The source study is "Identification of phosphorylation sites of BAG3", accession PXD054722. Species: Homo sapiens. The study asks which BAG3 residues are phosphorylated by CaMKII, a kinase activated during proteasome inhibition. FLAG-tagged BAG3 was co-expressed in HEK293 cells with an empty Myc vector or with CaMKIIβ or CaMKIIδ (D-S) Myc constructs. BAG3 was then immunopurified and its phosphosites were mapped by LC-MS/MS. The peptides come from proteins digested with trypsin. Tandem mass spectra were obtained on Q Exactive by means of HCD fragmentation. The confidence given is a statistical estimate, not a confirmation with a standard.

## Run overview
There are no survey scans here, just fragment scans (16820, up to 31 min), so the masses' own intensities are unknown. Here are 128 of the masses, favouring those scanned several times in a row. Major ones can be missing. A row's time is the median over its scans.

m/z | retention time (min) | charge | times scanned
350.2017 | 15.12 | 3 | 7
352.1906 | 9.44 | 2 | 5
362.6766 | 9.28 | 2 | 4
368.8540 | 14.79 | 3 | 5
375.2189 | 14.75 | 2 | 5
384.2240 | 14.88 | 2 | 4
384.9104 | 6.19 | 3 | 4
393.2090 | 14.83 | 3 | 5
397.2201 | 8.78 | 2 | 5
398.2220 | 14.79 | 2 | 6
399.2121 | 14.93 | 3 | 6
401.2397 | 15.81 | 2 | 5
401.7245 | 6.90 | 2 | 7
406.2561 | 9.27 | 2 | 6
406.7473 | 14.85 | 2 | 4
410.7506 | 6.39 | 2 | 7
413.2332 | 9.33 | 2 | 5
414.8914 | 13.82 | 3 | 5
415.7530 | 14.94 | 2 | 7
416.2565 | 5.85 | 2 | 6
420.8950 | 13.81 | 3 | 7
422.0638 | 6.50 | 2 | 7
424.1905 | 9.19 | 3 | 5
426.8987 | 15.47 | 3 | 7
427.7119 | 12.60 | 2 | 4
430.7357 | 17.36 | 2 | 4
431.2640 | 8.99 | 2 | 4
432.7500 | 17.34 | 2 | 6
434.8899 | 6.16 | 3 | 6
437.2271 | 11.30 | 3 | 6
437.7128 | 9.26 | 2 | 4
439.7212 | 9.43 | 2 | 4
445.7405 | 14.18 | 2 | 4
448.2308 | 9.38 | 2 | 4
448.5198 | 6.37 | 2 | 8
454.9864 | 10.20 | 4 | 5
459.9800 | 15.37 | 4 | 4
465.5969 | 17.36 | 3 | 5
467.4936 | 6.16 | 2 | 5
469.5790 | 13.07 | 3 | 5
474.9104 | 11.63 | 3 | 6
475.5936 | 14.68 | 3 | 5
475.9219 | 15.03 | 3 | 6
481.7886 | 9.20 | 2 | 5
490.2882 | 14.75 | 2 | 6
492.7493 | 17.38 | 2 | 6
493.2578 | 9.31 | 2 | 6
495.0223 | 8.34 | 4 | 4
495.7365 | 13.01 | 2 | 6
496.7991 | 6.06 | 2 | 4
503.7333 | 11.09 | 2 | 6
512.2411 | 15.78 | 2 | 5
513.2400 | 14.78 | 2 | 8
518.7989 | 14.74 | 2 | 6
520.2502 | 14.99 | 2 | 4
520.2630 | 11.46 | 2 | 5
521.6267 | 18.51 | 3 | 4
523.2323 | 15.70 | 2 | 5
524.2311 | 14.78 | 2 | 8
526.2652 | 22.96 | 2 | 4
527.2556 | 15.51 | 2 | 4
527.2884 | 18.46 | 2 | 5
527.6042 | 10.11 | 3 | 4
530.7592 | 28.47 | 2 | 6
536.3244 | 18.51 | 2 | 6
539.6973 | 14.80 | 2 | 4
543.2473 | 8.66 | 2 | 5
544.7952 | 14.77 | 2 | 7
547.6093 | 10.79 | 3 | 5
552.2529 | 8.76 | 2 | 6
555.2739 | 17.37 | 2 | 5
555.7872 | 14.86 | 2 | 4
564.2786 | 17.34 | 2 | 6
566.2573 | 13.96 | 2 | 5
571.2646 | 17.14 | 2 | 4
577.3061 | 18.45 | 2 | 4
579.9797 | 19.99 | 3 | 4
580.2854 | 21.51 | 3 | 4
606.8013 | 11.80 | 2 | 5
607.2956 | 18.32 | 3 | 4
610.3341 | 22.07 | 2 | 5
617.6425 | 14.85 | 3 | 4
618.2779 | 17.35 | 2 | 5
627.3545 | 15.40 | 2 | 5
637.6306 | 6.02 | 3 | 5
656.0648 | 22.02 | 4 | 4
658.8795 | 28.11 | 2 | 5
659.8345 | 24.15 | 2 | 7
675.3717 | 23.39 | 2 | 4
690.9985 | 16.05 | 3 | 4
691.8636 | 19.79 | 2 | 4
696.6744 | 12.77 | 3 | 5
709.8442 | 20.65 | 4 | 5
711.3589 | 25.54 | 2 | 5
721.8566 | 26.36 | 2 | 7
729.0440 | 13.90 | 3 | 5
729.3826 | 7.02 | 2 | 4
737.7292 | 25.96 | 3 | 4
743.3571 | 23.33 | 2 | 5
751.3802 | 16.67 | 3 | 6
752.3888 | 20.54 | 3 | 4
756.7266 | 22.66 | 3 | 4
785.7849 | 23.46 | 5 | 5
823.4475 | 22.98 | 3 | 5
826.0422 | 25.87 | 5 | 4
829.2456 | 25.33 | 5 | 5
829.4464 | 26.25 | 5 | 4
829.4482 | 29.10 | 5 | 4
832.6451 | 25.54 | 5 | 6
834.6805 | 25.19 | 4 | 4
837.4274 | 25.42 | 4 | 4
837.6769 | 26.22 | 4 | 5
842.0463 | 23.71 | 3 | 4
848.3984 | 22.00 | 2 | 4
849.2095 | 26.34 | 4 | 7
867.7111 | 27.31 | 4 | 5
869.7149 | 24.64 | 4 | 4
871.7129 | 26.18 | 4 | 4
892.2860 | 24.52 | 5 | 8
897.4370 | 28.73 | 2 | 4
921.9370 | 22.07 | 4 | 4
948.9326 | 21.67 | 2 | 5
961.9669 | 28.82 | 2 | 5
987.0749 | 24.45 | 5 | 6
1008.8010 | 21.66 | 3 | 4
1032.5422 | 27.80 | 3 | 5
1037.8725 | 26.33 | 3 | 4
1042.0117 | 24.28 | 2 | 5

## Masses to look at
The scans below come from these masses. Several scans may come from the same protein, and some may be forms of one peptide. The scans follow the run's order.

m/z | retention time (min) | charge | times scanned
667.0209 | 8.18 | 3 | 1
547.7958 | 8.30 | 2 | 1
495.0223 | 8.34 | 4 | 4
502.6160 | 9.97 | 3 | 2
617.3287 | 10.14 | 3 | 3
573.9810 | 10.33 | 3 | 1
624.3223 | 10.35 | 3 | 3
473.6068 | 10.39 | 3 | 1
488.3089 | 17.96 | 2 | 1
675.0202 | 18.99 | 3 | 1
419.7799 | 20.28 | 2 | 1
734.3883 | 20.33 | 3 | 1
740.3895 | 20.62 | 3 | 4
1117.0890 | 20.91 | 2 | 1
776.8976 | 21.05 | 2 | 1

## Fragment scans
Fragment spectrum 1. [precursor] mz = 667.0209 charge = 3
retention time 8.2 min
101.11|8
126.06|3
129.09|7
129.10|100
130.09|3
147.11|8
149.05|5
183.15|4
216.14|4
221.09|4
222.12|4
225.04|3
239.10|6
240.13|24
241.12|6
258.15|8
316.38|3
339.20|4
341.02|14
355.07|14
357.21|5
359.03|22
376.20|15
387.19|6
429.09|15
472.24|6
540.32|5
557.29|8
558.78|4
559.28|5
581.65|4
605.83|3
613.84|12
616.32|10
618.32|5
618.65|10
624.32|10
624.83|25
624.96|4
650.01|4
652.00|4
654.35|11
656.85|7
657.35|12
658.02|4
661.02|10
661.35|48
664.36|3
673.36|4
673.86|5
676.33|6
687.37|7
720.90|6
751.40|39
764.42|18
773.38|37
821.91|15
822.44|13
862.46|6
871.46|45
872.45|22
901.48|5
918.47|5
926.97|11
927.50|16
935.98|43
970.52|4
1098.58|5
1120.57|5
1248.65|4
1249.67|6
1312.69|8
Interpreted peaks: nothing assigned
Sequence: no peptide assigned

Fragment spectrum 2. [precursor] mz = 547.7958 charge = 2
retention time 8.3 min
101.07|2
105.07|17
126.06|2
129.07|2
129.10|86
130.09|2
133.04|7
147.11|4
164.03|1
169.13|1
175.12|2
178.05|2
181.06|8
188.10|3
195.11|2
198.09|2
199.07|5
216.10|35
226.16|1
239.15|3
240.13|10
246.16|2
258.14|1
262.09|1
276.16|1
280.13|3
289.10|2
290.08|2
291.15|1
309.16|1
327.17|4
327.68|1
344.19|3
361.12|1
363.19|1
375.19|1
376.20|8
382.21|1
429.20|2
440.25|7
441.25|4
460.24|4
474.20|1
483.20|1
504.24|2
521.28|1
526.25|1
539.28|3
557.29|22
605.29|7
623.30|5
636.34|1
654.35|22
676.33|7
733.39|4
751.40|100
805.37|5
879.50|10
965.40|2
Interpreted peaks: 147.11 -> y1 +K, 276.16 -> y2 +E, 363.19 -> y3 +S, 460.24 -> y4 +P, 557.29 -> y5 +P, 654.35 -> y6 +P, 327.68 -> y6++, 751.40 -> y7 +P, 376.20 -> y7++, 879.50 -> y8 +K, 440.25 -> y8++, 216.10 -> b2 +SQ, 344.19 -> b3 +K, 441.25 -> b4 +P, 129.10 -> y1-H2O, 130.09 -> y1-NH3, 258.14 -> y2-H2O, 636.34 -> y6-H2O, 733.39 -> y7-H2O, 198.09 -> b2-H2O, 199.07 -> b2-NH3, 327.17 -> b3-NH3, 521.28 -> b5-NH3, 188.10 -> a2, 539.28 -> parent-NH3++, 195.11 -> int PP, 226.16 -> int KP, 605.29 -> int PPPPSE, 101.07 -> imm Q
Sequence: SQKPPPPSEK
Confidence: 0.99
From: BAG family molecular chaperone regulator 3 (BAG3, O95817)

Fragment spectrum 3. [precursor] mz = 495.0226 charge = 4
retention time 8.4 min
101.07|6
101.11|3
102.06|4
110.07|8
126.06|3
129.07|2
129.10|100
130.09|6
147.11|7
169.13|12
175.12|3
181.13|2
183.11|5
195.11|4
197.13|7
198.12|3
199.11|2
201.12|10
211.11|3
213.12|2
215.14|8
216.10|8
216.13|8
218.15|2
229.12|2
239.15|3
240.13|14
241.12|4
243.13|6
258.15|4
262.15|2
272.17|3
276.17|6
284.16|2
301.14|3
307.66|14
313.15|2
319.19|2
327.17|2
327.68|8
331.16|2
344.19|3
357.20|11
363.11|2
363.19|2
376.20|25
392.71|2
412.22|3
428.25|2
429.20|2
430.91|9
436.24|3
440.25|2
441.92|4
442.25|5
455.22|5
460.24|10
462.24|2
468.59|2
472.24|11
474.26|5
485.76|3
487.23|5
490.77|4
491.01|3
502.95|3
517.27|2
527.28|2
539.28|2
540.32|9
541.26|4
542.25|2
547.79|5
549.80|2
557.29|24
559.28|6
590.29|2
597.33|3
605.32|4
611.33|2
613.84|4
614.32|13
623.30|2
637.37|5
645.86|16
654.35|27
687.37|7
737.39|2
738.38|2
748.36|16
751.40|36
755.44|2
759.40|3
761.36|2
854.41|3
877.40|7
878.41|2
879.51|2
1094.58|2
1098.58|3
Against scan 2, the neutral mass is about 882.48 Da heavier. Recurring here: scan 2's y4, y5, y6, y6++, y7, y7++, y8 and y8++. Moved by the same mass: scan 2's b2 to 1098.58 (b10 here).
Interpreted peaks: 147.11 -> y1 +K, 363.19 -> y3 +SE, 460.24 -> y4 +P, 557.29 -> y5 +P, 654.35 -> y6 +P, 327.68 -> y6++, 751.40 -> y7 +P, 376.20 -> y7++, 879.51 -> y8 +K, 440.25 -> y8++, 1094.58 -> y10 +SQ, 547.79 -> y10++, 597.33 -> y11++ +V, 645.86 -> y12++ +P, 430.91 -> y12+++, 258.15 -> b2 +KE, 472.24 -> b4 +VD, 559.28 -> b5 +S, 687.37 -> b6 +K, 344.19 -> b6++, 392.71 -> b7++ +P, 262.15 -> b7+++, 442.25 -> b8++ +V, 485.76 -> b9++ +S, 1098.58 -> b10 +Q, 549.80 -> b10++, 613.84 -> b11++ +K, 441.92 -> b12+++ +P, 474.26 -> b13+++ +P, 129.10 -> y1-H2O, 130.09 -> y1-NH3, 539.28 -> y5-H2O, 240.13 -> b2-H2O, 241.12 -> b2-NH3, 455.22 -> b4-NH3, 541.26 -> b5-H2O, 542.25 -> b5-NH3, 605.32 -> b11-NH3++, 101.11 -> a1, 490.77 -> parent-NH3++++, 169.13 -> int PV-CO, 195.11 -> int PP, 197.13 -> int PV, 198.12 -> int SK-H2O, 201.12 -> int EV-CO, 211.11 -> int EV-H2O, 216.10 -> int SQ, 216.13 -> int SK, 229.12 -> int EV, 284.16 -> int PVS, 313.15 -> int DSK-H2O, 331.16 -> int DSK, 412.22 -> int PVSQ, 540.32 -> int PVSQK, 637.37 -> int PVSQKP, 101.07 -> imm Q, 102.06 -> imm E, 491.01 -> parent-NH3++++ M+1
Sequence: KEVDSKPVSQKPPPPSEK
Confidence: 0.99
From: BAG family molecular chaperone regulator 3 (BAG3, O95817)

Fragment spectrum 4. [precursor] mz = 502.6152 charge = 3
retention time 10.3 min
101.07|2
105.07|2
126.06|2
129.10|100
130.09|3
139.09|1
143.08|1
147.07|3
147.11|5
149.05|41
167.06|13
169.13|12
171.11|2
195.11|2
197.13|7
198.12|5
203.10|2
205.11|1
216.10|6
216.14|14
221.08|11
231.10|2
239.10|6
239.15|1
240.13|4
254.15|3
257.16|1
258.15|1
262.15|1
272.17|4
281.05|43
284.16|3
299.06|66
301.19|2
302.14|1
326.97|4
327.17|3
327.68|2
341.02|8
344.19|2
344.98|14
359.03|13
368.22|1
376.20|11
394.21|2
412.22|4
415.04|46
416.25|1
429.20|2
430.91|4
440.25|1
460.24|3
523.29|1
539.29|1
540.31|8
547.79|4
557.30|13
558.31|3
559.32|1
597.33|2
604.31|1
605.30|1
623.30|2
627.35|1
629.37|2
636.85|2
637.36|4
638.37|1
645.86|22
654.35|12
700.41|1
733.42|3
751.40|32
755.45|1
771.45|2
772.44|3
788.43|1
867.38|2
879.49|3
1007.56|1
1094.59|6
Compared with scan 2, this peptide measures about 411.25 Da heavier. Recurring here: that scan's y4, y5, y6, y6++, y7, y7++, y8 and y8++. Moved by the same mass: that scan's b2 to 627.35 (b6 here), b3 to 755.45 (b7 here).
Interpreted peaks: 147.11 -> y1 +K, 460.24 -> y4 +PSE, 557.30 -> y5 +P, 654.35 -> y6 +P, 327.68 -> y6++, 751.40 -> y7 +P, 376.20 -> y7++, 879.49 -> y8 +K, 440.25 -> y8++, 1007.56 -> y9 +Q, 1094.59 -> y10 +S, 547.79 -> y10++, 597.33 -> y11++ +V, 645.86 -> y12++ +P, 430.91 -> y12+++, 216.14 -> b2 +SK, 627.35 -> b6, 755.45 -> b7 +K, 129.10 -> y1-H2O, 130.09 -> y1-NH3, 258.15 -> y2-H2O, 539.29 -> y5-H2O, 636.85 -> y12-H2O++, 198.12 -> b2-H2O, 284.16 -> int PVS, 344.19 -> int SQK, 412.22 -> int PVSQ, 540.31 -> int PVSQK, 605.30 -> int PPPPSE, 101.07 -> imm Q
Sequence: SKPVSQKPPPPSEK
Confidence: 0.99
From: BAG family molecular chaperone regulator 3 (BAG3, O95817)

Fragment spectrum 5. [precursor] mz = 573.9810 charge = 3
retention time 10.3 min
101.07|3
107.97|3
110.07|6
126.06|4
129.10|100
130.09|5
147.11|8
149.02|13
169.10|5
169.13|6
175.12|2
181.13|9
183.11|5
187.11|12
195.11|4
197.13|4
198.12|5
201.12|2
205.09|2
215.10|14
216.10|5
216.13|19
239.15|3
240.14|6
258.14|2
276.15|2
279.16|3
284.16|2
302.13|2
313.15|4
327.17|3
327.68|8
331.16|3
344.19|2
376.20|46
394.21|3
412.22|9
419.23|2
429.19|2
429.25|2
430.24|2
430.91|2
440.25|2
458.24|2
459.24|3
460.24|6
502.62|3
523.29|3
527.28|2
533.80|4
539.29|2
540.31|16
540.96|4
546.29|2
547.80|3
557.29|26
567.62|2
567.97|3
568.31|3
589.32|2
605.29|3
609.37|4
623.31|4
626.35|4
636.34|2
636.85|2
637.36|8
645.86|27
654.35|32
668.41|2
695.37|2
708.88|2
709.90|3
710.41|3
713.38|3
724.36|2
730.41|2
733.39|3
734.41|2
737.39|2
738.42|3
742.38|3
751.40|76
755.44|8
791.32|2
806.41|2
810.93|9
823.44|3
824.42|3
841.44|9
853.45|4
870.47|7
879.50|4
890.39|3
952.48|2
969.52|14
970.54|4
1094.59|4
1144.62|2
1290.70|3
Against scan 4, this peptide measures about 214.10 Da heavier. Recurring here: scan 4's y6++, y7, y7++, y8, y8++, y10, y10++ and y12++. Moved by the same mass: that scan's b2 to 430.24 (b4 here), b6 to 841.44 (b8 here).
Interpreted peaks: 147.11 -> y1 +K, 276.15 -> y2 +E, 460.24 -> y4 +PS, 557.29 -> y5 +P, 654.35 -> y6 +P, 327.68 -> y6++, 751.40 -> y7 +P, 376.20 -> y7++, 879.50 -> y8 +K, 440.25 -> y8++, 1094.59 -> y10 +SQ, 547.80 -> y10++, 1290.70 -> y12 +PV, 645.86 -> y12++, 709.90 -> y13++ +K, 502.62 -> y14+++ +S, 810.93 -> y15++ +D, 540.96 -> y15+++, 215.10 -> b2 +VD, 302.13 -> b3 +S, 430.24 -> b4 +K, 527.28 -> b5 +P, 626.35 -> b6 +V, 713.38 -> b7 +S, 841.44 -> b8 +Q, 533.80 -> b10++ +KP, 129.10 -> y1-H2O, 130.09 -> y1-NH3, 258.14 -> y2-H2O, 539.29 -> y5-H2O, 636.34 -> y6-H2O, 733.39 -> y7-H2O, 636.85 -> y12-H2O++, 412.22 -> b4-H2O, 695.37 -> b7-H2O, 823.44 -> b8-H2O, 824.42 -> b8-NH3, 187.11 -> a2, 568.31 -> parent-NH3+++, 169.13 -> int PV-CO, 195.11 -> int PP, 197.13 -> int PV, 198.12 -> int SK-H2O, 216.10 -> int SQ, 216.13 -> int SK, 284.16 -> int PVS, 313.15 -> int DSK-H2O, 331.16 -> int DSK, 344.19 -> int SQK, 540.31 -> int PVSQK, 605.29 -> int PPPPSE, 101.07 -> imm Q, 710.41 -> y13++ M+1
Sequence: VDSKPVSQKPPPPSEK
Confidence: 0.99
From: BAG family molecular chaperone regulator 3 (BAG3, O95817)

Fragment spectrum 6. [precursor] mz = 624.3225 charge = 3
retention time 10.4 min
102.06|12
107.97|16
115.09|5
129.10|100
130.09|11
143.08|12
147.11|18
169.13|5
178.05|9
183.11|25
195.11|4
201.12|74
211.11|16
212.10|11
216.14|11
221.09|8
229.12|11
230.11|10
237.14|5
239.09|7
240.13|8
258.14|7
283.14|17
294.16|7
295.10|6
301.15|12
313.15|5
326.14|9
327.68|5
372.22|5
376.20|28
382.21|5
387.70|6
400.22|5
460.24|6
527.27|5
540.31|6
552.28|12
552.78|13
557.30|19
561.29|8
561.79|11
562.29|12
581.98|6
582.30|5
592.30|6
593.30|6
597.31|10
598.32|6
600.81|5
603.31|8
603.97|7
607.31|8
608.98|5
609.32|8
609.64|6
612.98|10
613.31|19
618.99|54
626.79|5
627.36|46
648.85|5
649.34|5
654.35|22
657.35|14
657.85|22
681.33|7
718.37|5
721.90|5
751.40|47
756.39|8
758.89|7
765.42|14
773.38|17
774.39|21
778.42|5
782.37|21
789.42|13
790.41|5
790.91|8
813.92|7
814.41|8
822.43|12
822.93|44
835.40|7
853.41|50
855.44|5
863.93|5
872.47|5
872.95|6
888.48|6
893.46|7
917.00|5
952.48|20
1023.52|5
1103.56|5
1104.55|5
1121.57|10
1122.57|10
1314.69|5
Interpreted peaks: 147.11 -> y1 +K, 460.24 -> y4 +PSE, 557.30 -> y5 +P, 654.35 -> y6 +P, 327.68 -> y6++, 751.40 -> y7 +P, 376.20 -> y7++, 229.12 -> b2 +EV, 609.32 -> b11++, 657.85 -> b12++ +P, 129.10 -> y1-H2O, 130.09 -> y1-NH3, 258.14 -> y2-H2O, 211.11 -> b2-H2O, 102.06 -> a1, 201.12 -> a2, 540.31 -> int PVSQK
Sequence: EVDSKPVSQKPPPPSEK plus a sodium ion in place of a proton (+21.982 Da), site not determined
Confidence: 0.40
From: BAG family molecular chaperone regulator 3 (BAG3, O95817), if the peptide is right

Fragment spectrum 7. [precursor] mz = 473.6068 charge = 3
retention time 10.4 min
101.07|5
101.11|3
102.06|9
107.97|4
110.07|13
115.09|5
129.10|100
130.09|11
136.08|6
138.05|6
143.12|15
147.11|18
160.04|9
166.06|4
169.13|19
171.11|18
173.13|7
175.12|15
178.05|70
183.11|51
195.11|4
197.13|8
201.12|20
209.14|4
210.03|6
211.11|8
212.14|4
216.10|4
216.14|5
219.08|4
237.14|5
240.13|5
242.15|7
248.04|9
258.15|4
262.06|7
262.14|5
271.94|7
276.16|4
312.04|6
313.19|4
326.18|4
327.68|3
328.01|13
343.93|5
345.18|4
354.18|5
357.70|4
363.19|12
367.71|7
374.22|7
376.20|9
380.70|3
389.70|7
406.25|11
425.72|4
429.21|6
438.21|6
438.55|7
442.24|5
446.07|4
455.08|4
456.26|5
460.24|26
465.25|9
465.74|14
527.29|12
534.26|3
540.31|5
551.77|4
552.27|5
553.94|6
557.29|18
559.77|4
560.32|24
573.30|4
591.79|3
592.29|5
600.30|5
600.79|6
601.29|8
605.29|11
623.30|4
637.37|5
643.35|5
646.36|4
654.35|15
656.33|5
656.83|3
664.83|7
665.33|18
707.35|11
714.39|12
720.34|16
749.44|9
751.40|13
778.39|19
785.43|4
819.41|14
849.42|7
Compared with scan 4, the neutral mass is about 87.03 Da lighter. Shared peaks include scan 4's y1, y4, y5, y6, y6++, y7 and y7++. Shifted by that mass: scan 4's b6 to 540.31 (b5 here).
Interpreted peaks: 147.11 -> y1 +K, 276.16 -> y2 +E, 363.19 -> y3 +S, 460.24 -> y4 +P, 557.29 -> y5 +P, 654.35 -> y6 +P, 327.68 -> y6++, 751.40 -> y7 +P, 376.20 -> y7++, 540.31 -> b5, 129.10 -> y1-H2O, 130.09 -> y1-NH3, 258.15 -> y2-H2O, 345.18 -> y3-H2O, 442.24 -> y4-H2O, 101.11 -> a1, 101.07 -> imm Q, 102.06 -> imm E
Sequence: KPVSQKPPPPSEK
Confidence: 0.99
From: BAG family molecular chaperone regulator 3 (BAG3, O95817)

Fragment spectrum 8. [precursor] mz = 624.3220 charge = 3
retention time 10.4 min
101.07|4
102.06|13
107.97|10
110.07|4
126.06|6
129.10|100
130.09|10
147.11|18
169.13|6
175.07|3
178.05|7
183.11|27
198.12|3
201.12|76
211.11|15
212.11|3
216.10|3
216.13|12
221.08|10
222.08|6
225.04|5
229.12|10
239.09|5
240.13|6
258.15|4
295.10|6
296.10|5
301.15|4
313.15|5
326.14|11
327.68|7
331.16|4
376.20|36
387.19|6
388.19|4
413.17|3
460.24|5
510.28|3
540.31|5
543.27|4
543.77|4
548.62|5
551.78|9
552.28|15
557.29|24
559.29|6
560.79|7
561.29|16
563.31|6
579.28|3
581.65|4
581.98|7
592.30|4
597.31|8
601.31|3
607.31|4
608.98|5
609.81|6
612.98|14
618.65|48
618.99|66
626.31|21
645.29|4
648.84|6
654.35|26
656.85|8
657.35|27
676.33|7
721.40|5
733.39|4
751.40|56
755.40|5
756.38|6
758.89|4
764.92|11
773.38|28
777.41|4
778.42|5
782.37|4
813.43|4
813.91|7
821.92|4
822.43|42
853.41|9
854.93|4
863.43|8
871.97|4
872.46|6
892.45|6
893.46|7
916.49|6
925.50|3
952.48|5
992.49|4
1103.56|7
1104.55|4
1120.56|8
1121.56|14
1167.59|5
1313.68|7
Interpreted peaks: nothing assigned
Sequence: no peptide assigned

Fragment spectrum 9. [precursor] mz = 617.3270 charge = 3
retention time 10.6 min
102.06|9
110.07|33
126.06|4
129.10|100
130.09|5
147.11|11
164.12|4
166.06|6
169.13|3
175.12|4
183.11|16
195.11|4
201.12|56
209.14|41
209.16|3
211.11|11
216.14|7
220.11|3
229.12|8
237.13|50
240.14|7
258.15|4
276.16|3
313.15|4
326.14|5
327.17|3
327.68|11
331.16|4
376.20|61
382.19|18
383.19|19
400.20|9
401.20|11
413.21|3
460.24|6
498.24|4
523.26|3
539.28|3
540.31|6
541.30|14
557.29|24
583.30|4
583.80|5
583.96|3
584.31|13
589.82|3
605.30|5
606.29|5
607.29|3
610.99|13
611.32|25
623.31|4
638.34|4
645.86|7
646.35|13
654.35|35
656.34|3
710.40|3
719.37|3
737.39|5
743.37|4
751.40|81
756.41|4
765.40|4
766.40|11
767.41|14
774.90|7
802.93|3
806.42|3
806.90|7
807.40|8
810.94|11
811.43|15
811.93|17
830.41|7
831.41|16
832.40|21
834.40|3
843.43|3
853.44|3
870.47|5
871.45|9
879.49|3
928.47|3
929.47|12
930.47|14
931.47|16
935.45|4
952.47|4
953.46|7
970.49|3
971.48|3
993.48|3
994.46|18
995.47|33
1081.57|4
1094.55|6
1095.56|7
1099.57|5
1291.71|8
Compared with scan 3, this peptide measures about 127.10 Da lighter. The peaks in common include that scan's y1, y4, y5, y6, y6++, y7, y7++ and y8. Shifted by that mass: that scan's b10 to 971.48 (b9 here).
Interpreted peaks: 147.11 -> y1 +K, 276.16 -> y2 +E, 460.24 -> y4 +PS, 557.29 -> y5 +P, 654.35 -> y6 +P, 327.68 -> y6++, 751.40 -> y7 +P, 376.20 -> y7++, 879.49 -> y8 +K, 1095.56 -> y10 +SQ(+0.98), 1291.71 -> y12 +PV, 646.35 -> y12++, 710.40 -> y13++ +K, 811.43 -> y15++ +DS, 229.12 -> b2 +EV, 971.48 -> b9, 1099.57 -> b10 +K, 129.10 -> y1-H2O, 130.09 -> y1-NH3, 258.15 -> y2-H2O, 539.28 -> y5-H2O, 802.93 -> y15-NH3++, 211.11 -> b2-H2O, 326.14 -> b3-H2O, 737.39 -> b7-H2O, 413.21 -> b8-NH3++, 953.46 -> b9-H2O, 1081.57 -> b10-H2O, 589.82 -> b11-H2O++, 638.34 -> b12-H2O++, 843.43 -> b16-H2O++, 102.06 -> a1, 201.12 -> a2, 611.32 -> parent-H2O+++, 313.15 -> int DSK-H2O, 331.16 -> int DSK, 541.30 -> int PVSQ(+0.98)K, 811.93 -> y15++ M+1
Sequence: EVDSKPVSQ(+0.98)KPPPPSEK
Confidence: 0.85
From: BAG family molecular chaperone regulator 3 (BAG3, O95817)

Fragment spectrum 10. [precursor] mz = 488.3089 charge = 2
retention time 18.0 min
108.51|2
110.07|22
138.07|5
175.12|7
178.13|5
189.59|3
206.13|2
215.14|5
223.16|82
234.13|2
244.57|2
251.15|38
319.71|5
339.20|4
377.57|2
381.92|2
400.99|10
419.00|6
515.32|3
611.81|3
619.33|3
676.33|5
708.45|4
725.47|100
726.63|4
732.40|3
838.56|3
Interpreted peaks: 175.12 -> y1 +R, 725.47 -> y6, 838.56 -> y7 +I, 251.15 -> b2 +HI, 223.16 -> a2, 339.20 -> int PIQ, 110.07 -> imm H
Sequence: HIPIQVIR
Confidence: 0.98
From: BAG family molecular chaperone regulator 3 (BAG3, O95817)

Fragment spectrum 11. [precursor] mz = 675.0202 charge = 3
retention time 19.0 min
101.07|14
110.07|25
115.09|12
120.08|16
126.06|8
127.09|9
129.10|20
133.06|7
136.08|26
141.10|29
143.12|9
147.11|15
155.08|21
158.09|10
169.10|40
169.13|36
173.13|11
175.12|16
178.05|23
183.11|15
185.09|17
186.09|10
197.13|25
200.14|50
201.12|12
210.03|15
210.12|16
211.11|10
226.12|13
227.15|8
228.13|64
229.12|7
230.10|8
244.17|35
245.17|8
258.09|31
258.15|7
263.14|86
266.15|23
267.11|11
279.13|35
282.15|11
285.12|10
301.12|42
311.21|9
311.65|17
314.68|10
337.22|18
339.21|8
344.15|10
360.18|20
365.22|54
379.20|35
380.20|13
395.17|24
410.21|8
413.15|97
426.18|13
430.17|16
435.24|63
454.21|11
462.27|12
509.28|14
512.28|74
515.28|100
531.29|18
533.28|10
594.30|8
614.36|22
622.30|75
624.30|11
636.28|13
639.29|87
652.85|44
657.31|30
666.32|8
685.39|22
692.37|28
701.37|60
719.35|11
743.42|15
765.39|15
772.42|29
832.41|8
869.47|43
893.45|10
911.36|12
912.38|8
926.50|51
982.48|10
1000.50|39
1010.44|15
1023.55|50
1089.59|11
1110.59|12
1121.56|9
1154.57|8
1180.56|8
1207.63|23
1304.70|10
Interpreted peaks: 147.11 -> y1 +K, 244.17 -> y2 +P, 515.28 -> y5 +PSS, 258.15 -> y5++, 614.36 -> y6 +V, 685.39 -> y7 +A, 772.42 -> y8 +S, 869.47 -> y9 +P, 435.24 -> y9++, 926.50 -> y10 +G, 1023.55 -> y11 +P, 512.28 -> y11++, 1110.59 -> y12 +S, 1207.63 -> y13 +P, 1304.70 -> y14 +P, 652.85 -> y14++, 701.37 -> y15++ +P, 169.10 -> b2 +PA, 266.15 -> b3 +P, 365.22 -> b4 +V, 462.27 -> b5 +P, 622.30 -> b6 +C(+57.02), 719.35 -> b7 +P, 1000.50 -> b10 +PPS, 1154.57 -> b12 +PG, 129.10 -> y1-H2O, 692.37 -> y15-H2O++, 982.48 -> b10-H2O, 141.10 -> a2, 337.22 -> a4, 127.09 -> int PG-CO, 155.08 -> int PG, 169.13 -> int PV-CO, 185.09 -> int PS, 197.13 -> int PV, 230.10 -> int PC(+57.02)-CO, 258.09 -> int PC(+57.02), 282.15 -> int PPS, 379.20 -> int PPPS, 410.21 -> int PGPSA, 454.21 -> int PVPC(+57.02), 509.28 -> int PGPSAV, 533.28 -> int PPPSPG, 636.28 -> int PC(+57.02)PPPS
Sequence: PAPVPC(+57.02)PPPSPGPSAVPSSPK
Confidence: 0.90
From: BAG family molecular chaperone regulator 3 (BAG3, O95817)

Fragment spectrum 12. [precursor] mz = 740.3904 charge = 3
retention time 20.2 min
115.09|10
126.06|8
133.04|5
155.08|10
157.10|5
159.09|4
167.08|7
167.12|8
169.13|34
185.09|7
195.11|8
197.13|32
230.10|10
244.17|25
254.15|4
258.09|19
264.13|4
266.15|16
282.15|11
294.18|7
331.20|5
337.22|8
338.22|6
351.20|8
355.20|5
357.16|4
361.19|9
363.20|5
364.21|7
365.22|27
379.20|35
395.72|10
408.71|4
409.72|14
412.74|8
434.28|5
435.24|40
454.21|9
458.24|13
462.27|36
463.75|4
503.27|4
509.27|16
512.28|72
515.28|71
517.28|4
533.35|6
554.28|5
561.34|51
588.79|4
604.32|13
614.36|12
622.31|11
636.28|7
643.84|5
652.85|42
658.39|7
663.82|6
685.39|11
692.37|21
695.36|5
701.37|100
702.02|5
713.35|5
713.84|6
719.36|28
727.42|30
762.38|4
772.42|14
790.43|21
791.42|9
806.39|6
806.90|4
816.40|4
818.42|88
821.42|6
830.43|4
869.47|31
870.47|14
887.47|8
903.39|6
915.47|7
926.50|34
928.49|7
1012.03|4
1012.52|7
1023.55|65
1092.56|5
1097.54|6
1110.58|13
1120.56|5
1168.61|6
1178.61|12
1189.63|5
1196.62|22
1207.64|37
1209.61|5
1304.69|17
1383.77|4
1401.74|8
Against scan 11, this peptide measures about 196.11 Da heavier. Recurring here: scan 11's y10, y11, y11++, y12, y13, y14, y14++ and y15++. Moved by the same mass: scan 11's b3 to 462.27 (b5 here), b4 to 561.34 (b6 here), b5 to 658.39 (b7 here), b6 to 818.42 (b8 here), b7 to 915.47 (b9 here).
Interpreted peaks: 244.17 -> y2 +PK, 331.20 -> y3 +S, 515.28 -> y5 +PS, 614.36 -> y6 +V, 685.39 -> y7 +A, 772.42 -> y8 +S, 869.47 -> y9 +P, 435.24 -> y9++, 926.50 -> y10 +G, 463.75 -> y10++, 1023.55 -> y11 +P, 512.28 -> y11++, 1110.58 -> y12 +S, 1207.64 -> y13 +P, 604.32 -> y13++, 1304.69 -> y14 +P, 652.85 -> y14++, 1401.74 -> y15 +P, 701.37 -> y15++, 1012.03 -> y21++, 197.13 -> b2 +VP, 294.18 -> b3 +P, 365.22 -> b4 +A, 462.27 -> b5 +P, 561.34 -> b6 +V, 658.39 -> b7 +P, 818.42 -> b8 +C(+57.02), 915.47 -> b9 +P, 1012.52 -> b10 +P, 1196.62 -> b12 +PS, 157.10 -> y3-H2O++, 503.27 -> y11-H2O++, 1092.56 -> y12-H2O, 1189.63 -> y13-H2O, 643.84 -> y14-H2O++, 692.37 -> y15-H2O++, 1178.61 -> b12-H2O, 169.13 -> a2, 337.22 -> a4, 434.28 -> a5, 533.35 -> a6, 790.43 -> a8, 155.08 -> int PG, 167.08 -> int PS-H2O, 167.12 -> int PP-CO, 185.09 -> int PS, 195.11 -> int PP, 230.10 -> int PC(+57.02)-CO, 258.09 -> int PC(+57.02), 264.13 -> int PPS-H2O, 266.15 -> int PPA, 282.15 -> int PPS, 355.20 -> int PSAV, 357.16 -> int VPC(+57.02), 363.20 -> int PPAP, 379.20 -> int PPPS, 454.21 -> int PVPC(+57.02), 509.27 -> int PGPSAV, 622.31 -> int PAPVPC(+57.02), 636.28 -> int PC(+57.02)PPPS, 133.04 -> imm C(cam)
Sequence: VPPAPVPC(+57.02)PPPSPGPSAVPSSPK
Confidence: 0.95
Also possible: PVPAPVPC(+57.02)PPPSPGPSAVPSSPK [0.05]
From: BAG family molecular chaperone regulator 3 (BAG3, O95817)

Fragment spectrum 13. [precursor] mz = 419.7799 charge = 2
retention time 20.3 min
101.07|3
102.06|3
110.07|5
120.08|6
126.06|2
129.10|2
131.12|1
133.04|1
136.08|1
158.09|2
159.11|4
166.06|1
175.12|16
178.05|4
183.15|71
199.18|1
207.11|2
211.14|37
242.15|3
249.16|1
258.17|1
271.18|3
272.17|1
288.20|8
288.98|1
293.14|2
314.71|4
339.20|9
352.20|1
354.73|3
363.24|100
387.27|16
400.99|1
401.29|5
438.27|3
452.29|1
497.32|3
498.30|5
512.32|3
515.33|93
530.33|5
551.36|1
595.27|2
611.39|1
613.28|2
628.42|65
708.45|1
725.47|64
Interpreted peaks: 175.12 -> y1 +R, 288.20 -> y2 +I, 387.27 -> y3 +V, 515.33 -> y4 +Q, 258.17 -> y4++, 628.42 -> y5 +I, 314.71 -> y5++, 725.47 -> y6 +P, 363.24 -> y6++, 211.14 -> b2 +IP, 452.29 -> b4 +IQ, 551.36 -> b5 +V, 158.09 -> y1-NH3, 271.18 -> y2-NH3, 497.32 -> y4-H2O, 498.30 -> y4-NH3, 611.39 -> y5-NH3, 708.45 -> y6-NH3, 354.73 -> y6-NH3++, 183.15 -> a2, 242.15 -> int IQ, 339.20 -> int PIQ, 438.27 -> int PIQV, 101.07 -> imm Q
Sequence: IPIQVIR
Confidence: 0.99
From: BAG family molecular chaperone regulator 3 (BAG3, O95817)

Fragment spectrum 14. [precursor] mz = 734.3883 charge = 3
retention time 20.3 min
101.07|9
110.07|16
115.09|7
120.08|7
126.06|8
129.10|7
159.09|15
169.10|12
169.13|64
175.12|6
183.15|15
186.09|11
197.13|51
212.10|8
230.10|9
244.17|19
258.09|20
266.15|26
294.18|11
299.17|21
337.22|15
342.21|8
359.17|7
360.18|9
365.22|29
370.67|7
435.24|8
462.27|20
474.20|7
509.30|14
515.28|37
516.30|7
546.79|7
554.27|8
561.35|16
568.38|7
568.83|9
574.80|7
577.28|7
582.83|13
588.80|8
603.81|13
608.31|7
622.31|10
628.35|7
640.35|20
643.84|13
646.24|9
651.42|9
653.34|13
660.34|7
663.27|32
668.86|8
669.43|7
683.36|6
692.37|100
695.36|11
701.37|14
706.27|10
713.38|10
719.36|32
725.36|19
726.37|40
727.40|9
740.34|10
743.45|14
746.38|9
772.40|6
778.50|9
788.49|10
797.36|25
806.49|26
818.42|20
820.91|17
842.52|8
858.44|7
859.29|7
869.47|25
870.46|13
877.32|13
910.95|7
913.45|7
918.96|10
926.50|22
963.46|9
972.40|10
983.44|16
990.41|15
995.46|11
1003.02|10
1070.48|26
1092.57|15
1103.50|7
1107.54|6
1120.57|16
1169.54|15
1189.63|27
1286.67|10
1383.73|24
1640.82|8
Relative to scan 12, the neutral mass is about 18.01 Da lighter. Recurring here: that scan's b5, b6, b8, y2, y5, y9, y9++ and y10. Moved by the same mass, divided by the ion's charge: that scan's y12 to 1092.57, y13 to 1189.63, y14 to 1286.67, y14++ to 643.84, y15 to 1383.73.
Interpreted peaks: 244.17 -> y2 +PK, 515.28 -> y5 +PSS, 869.47 -> y9, 435.24 -> y9++, 926.50 -> y10 +G, 1092.57 -> y12 +S(-18.01)P, 546.79 -> y12++, 1189.63 -> y13 +P, 1286.67 -> y14 +P, 643.84 -> y14++, 1383.73 -> y15 +P, 692.37 -> y15++, 1640.82 -> y17 +PC(+57.02), 820.91 -> y17++, 918.96 -> y19++ +PV, 1003.02 -> y21++ +PA, 701.37 -> y22+++ +P, 197.13 -> b2 +VP, 294.18 -> b3 +P, 365.22 -> b4 +A, 462.27 -> b5 +P, 561.35 -> b6 +V, 818.42 -> b8 +PC(+57.02), 129.10 -> y1-H2O, 683.36 -> y15-H2O++, 169.13 -> a2, 337.22 -> a4, 266.15 -> int PPA, 622.31 -> int PAPVPC(+57.02)
Sequence: VPPAPVPC(+57.02)PPPS(-18.01)PGPSAVPSSPK
Confidence: 0.85
From: BAG family molecular chaperone regulator 3 (BAG3, O95817)

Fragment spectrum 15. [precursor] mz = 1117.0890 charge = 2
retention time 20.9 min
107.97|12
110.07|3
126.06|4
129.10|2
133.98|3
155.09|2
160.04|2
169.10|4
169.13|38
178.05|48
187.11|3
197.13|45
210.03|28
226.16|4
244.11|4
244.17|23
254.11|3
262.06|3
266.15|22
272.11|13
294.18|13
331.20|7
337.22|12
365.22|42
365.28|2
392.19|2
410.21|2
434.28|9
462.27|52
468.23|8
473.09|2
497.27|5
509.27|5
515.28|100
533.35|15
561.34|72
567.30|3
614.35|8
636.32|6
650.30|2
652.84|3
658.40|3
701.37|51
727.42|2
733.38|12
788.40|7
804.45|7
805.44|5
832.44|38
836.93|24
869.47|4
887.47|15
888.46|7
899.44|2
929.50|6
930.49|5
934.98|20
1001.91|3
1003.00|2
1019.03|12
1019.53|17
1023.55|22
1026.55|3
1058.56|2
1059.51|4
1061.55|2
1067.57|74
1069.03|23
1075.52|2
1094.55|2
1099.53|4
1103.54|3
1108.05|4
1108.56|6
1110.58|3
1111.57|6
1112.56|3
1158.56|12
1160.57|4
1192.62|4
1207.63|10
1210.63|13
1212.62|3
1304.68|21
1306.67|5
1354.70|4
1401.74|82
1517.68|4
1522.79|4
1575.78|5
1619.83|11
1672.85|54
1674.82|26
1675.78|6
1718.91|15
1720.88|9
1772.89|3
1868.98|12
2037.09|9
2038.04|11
Relative to scan 12, the neutral mass is about 14.01 Da heavier. Recurring here: scan 12's y9, y11, y12, y13, y14, y14++, y15 and y15++. Shifted by that mass, divided by the ion's charge: that scan's b8 to 832.44, b9 to 929.50, b10 to 1026.55, b12 to 1210.63, y21++ to 1019.03.
Interpreted peaks: 244.17 -> y2 +PK, 331.20 -> y3 +S, 515.28 -> y5 +PS, 614.35 -> y6 +V, 869.47 -> y9 +PSA, 1023.55 -> y11 +PG, 1110.58 -> y12 +S, 1207.63 -> y13 +P, 1304.68 -> y14 +P, 652.84 -> y14++, 1401.74 -> y15 +P, 701.37 -> y15++, 1575.78 -> y16 +C(+71.04), 788.40 -> y16++, 1672.85 -> y17 +P, 836.93 -> y17++, 1868.98 -> y19 +PV, 934.98 -> y19++, 1019.03 -> y21++ +PA, 1067.57 -> y22++ +P, 197.13 -> b2 +VP, 294.18 -> b3 +P, 365.22 -> b4 +A, 462.27 -> b5 +P, 561.34 -> b6 +V, 658.40 -> b7 +P, 832.44 -> b8 +C(+71.04), 929.50 -> b9 +P, 1026.55 -> b10 +P, 1210.63 -> b12 +PS, 1619.83 -> b17, 1718.91 -> b18 +V, 129.10 -> y1-H2O, 226.16 -> y2-H2O, 497.27 -> y5-H2O, 1058.56 -> y22-H2O++, 1192.62 -> b12-H2O, 169.13 -> a2, 337.22 -> a4, 434.28 -> a5, 533.35 -> a6, 169.10 -> int PA, 244.11 -> int PC(+71.04)-CO, 266.15 -> int PPA, 272.11 -> int PC(+71.04), 410.21 -> int PGPSA, 468.23 -> int PVPC(+71.04), 509.27 -> int PGPSAV, 636.32 -> int PAPVPC(+71.04), 650.30 -> int PC(+71.04)PPPS, 1019.53 -> y21++ M+1
Sequence: VPPAPVPC(+71.04)PPPSPGPSAVPSSPK
Confidence: 0.90
From: BAG family molecular chaperone regulator 3 (BAG3, O95817)

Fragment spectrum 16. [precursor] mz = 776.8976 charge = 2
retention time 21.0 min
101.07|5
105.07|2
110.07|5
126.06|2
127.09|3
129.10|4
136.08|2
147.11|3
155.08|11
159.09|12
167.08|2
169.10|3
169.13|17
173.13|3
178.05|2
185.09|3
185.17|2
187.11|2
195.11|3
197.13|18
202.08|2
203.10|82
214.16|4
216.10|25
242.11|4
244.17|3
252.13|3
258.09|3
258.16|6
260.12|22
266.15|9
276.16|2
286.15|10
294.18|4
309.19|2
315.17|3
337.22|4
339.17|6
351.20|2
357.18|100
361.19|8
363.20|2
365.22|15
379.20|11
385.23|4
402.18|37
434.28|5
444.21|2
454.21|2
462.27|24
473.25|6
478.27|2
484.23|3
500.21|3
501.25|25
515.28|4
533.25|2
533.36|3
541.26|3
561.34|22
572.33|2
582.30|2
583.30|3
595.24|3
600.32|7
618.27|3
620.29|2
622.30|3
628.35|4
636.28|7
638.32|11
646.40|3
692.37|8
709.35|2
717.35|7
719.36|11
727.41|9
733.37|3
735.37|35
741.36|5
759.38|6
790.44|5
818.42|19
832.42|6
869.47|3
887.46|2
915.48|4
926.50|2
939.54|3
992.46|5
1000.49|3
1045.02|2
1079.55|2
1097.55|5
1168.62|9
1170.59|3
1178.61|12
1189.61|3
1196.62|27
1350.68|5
Compared with scan 12, the neutral mass is about 666.37 Da lighter. Recurring here: that scan's b2, b3, b4, b5, b6, b8, b9 and b12. Shifted by that mass: scan 12's y9 to 203.10 (y2 here), y10 to 260.12 (y3 here), y11 to 357.18 (y4 here), y12 to 444.21 (y5 here), y13 to 541.26 (y6 here).
Interpreted peaks: 203.10 -> y2 +PS, 260.12 -> y3 +G, 357.18 -> y4 +P, 444.21 -> y5 +S, 541.26 -> y6 +P, 638.32 -> y7 +P, 735.37 -> y8 +P, 992.46 -> y10 +PC(+57.02), 197.13 -> b2 +VP, 294.18 -> b3 +P, 365.22 -> b4 +A, 462.27 -> b5 +P, 561.34 -> b6 +V, 818.42 -> b8 +PC(+57.02), 915.48 -> b9 +P, 1196.62 -> b12 +PPS, 1350.68 -> b14 +PG, 185.09 -> y2-H2O, 242.11 -> y3-H2O, 339.17 -> y4-H2O, 717.35 -> y8-H2O, 1178.61 -> b12-H2O, 169.13 -> a2, 337.22 -> a4, 434.28 -> a5, 1168.62 -> a12, 127.09 -> int PG-CO, 155.08 -> int PG, 169.10 -> int PA, 195.11 -> int PP, 252.13 -> int PGP, 258.09 -> int PC(+57.02), 266.15 -> int PPA, 363.20 -> int PPAP, 379.20 -> int PPPS, 622.30 -> int PAPVPC(+57.02), 636.28 -> int PC(+57.02)PPPS
Sequence: VPPAPVPC(+57.02)PPPSPGPS
Confidence: 0.99
From: BAG family molecular chaperone regulator 3 (BAG3, O95817)

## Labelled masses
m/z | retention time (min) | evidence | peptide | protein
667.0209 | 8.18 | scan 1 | unknown | -
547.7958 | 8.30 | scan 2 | SQKPPPPSEK | BAG3
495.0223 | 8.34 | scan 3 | KEVDSKPVSQKPPPPSEK | BAG3
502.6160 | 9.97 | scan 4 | SKPVSQKPPPPSEK | BAG3
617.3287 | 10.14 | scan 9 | EVDSKPVSQ(+0.98)KPPPPSEK | BAG3
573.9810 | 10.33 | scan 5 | VDSKPVSQKPPPPSEK | BAG3
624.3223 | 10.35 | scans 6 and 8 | EVDSKPVSQKPPPPSEK, carrying a sodium ion in place of a proton (+21.982 Da) at an undetermined site (only a guess) | BAG3, if the peptide is right
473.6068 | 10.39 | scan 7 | KPVSQKPPPPSEK | BAG3
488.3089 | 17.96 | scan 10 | HIPIQVIR | BAG3
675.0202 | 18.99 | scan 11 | PAPVPC(+57.02)PPPSPGPSAVPSSPK | BAG3
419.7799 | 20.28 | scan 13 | IPIQVIR | BAG3
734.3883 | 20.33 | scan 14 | VPPAPVPC(+57.02)PPPS(-18.01)PGPSAVPSSPK | BAG3
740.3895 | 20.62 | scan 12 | VPPAPVPC(+57.02)PPPSPGPSAVPSSPK | BAG3
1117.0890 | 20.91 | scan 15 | VPPAPVPC(+71.04)PPPSPGPSAVPSSPK | BAG3
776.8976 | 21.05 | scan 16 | VPPAPVPC(+57.02)PPPSPGPS | BAG3

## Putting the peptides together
- Scans 2, 3, 4, 5, 7, 9, 10, 11, 12, 13, 14, 15 and 16: 11 peptides of BAG family molecular chaperone regulator 3 (BAG3, O95817). These scans cover residues 336-361 and 366-388 of its 575 residues. Scan 6 may belong here too.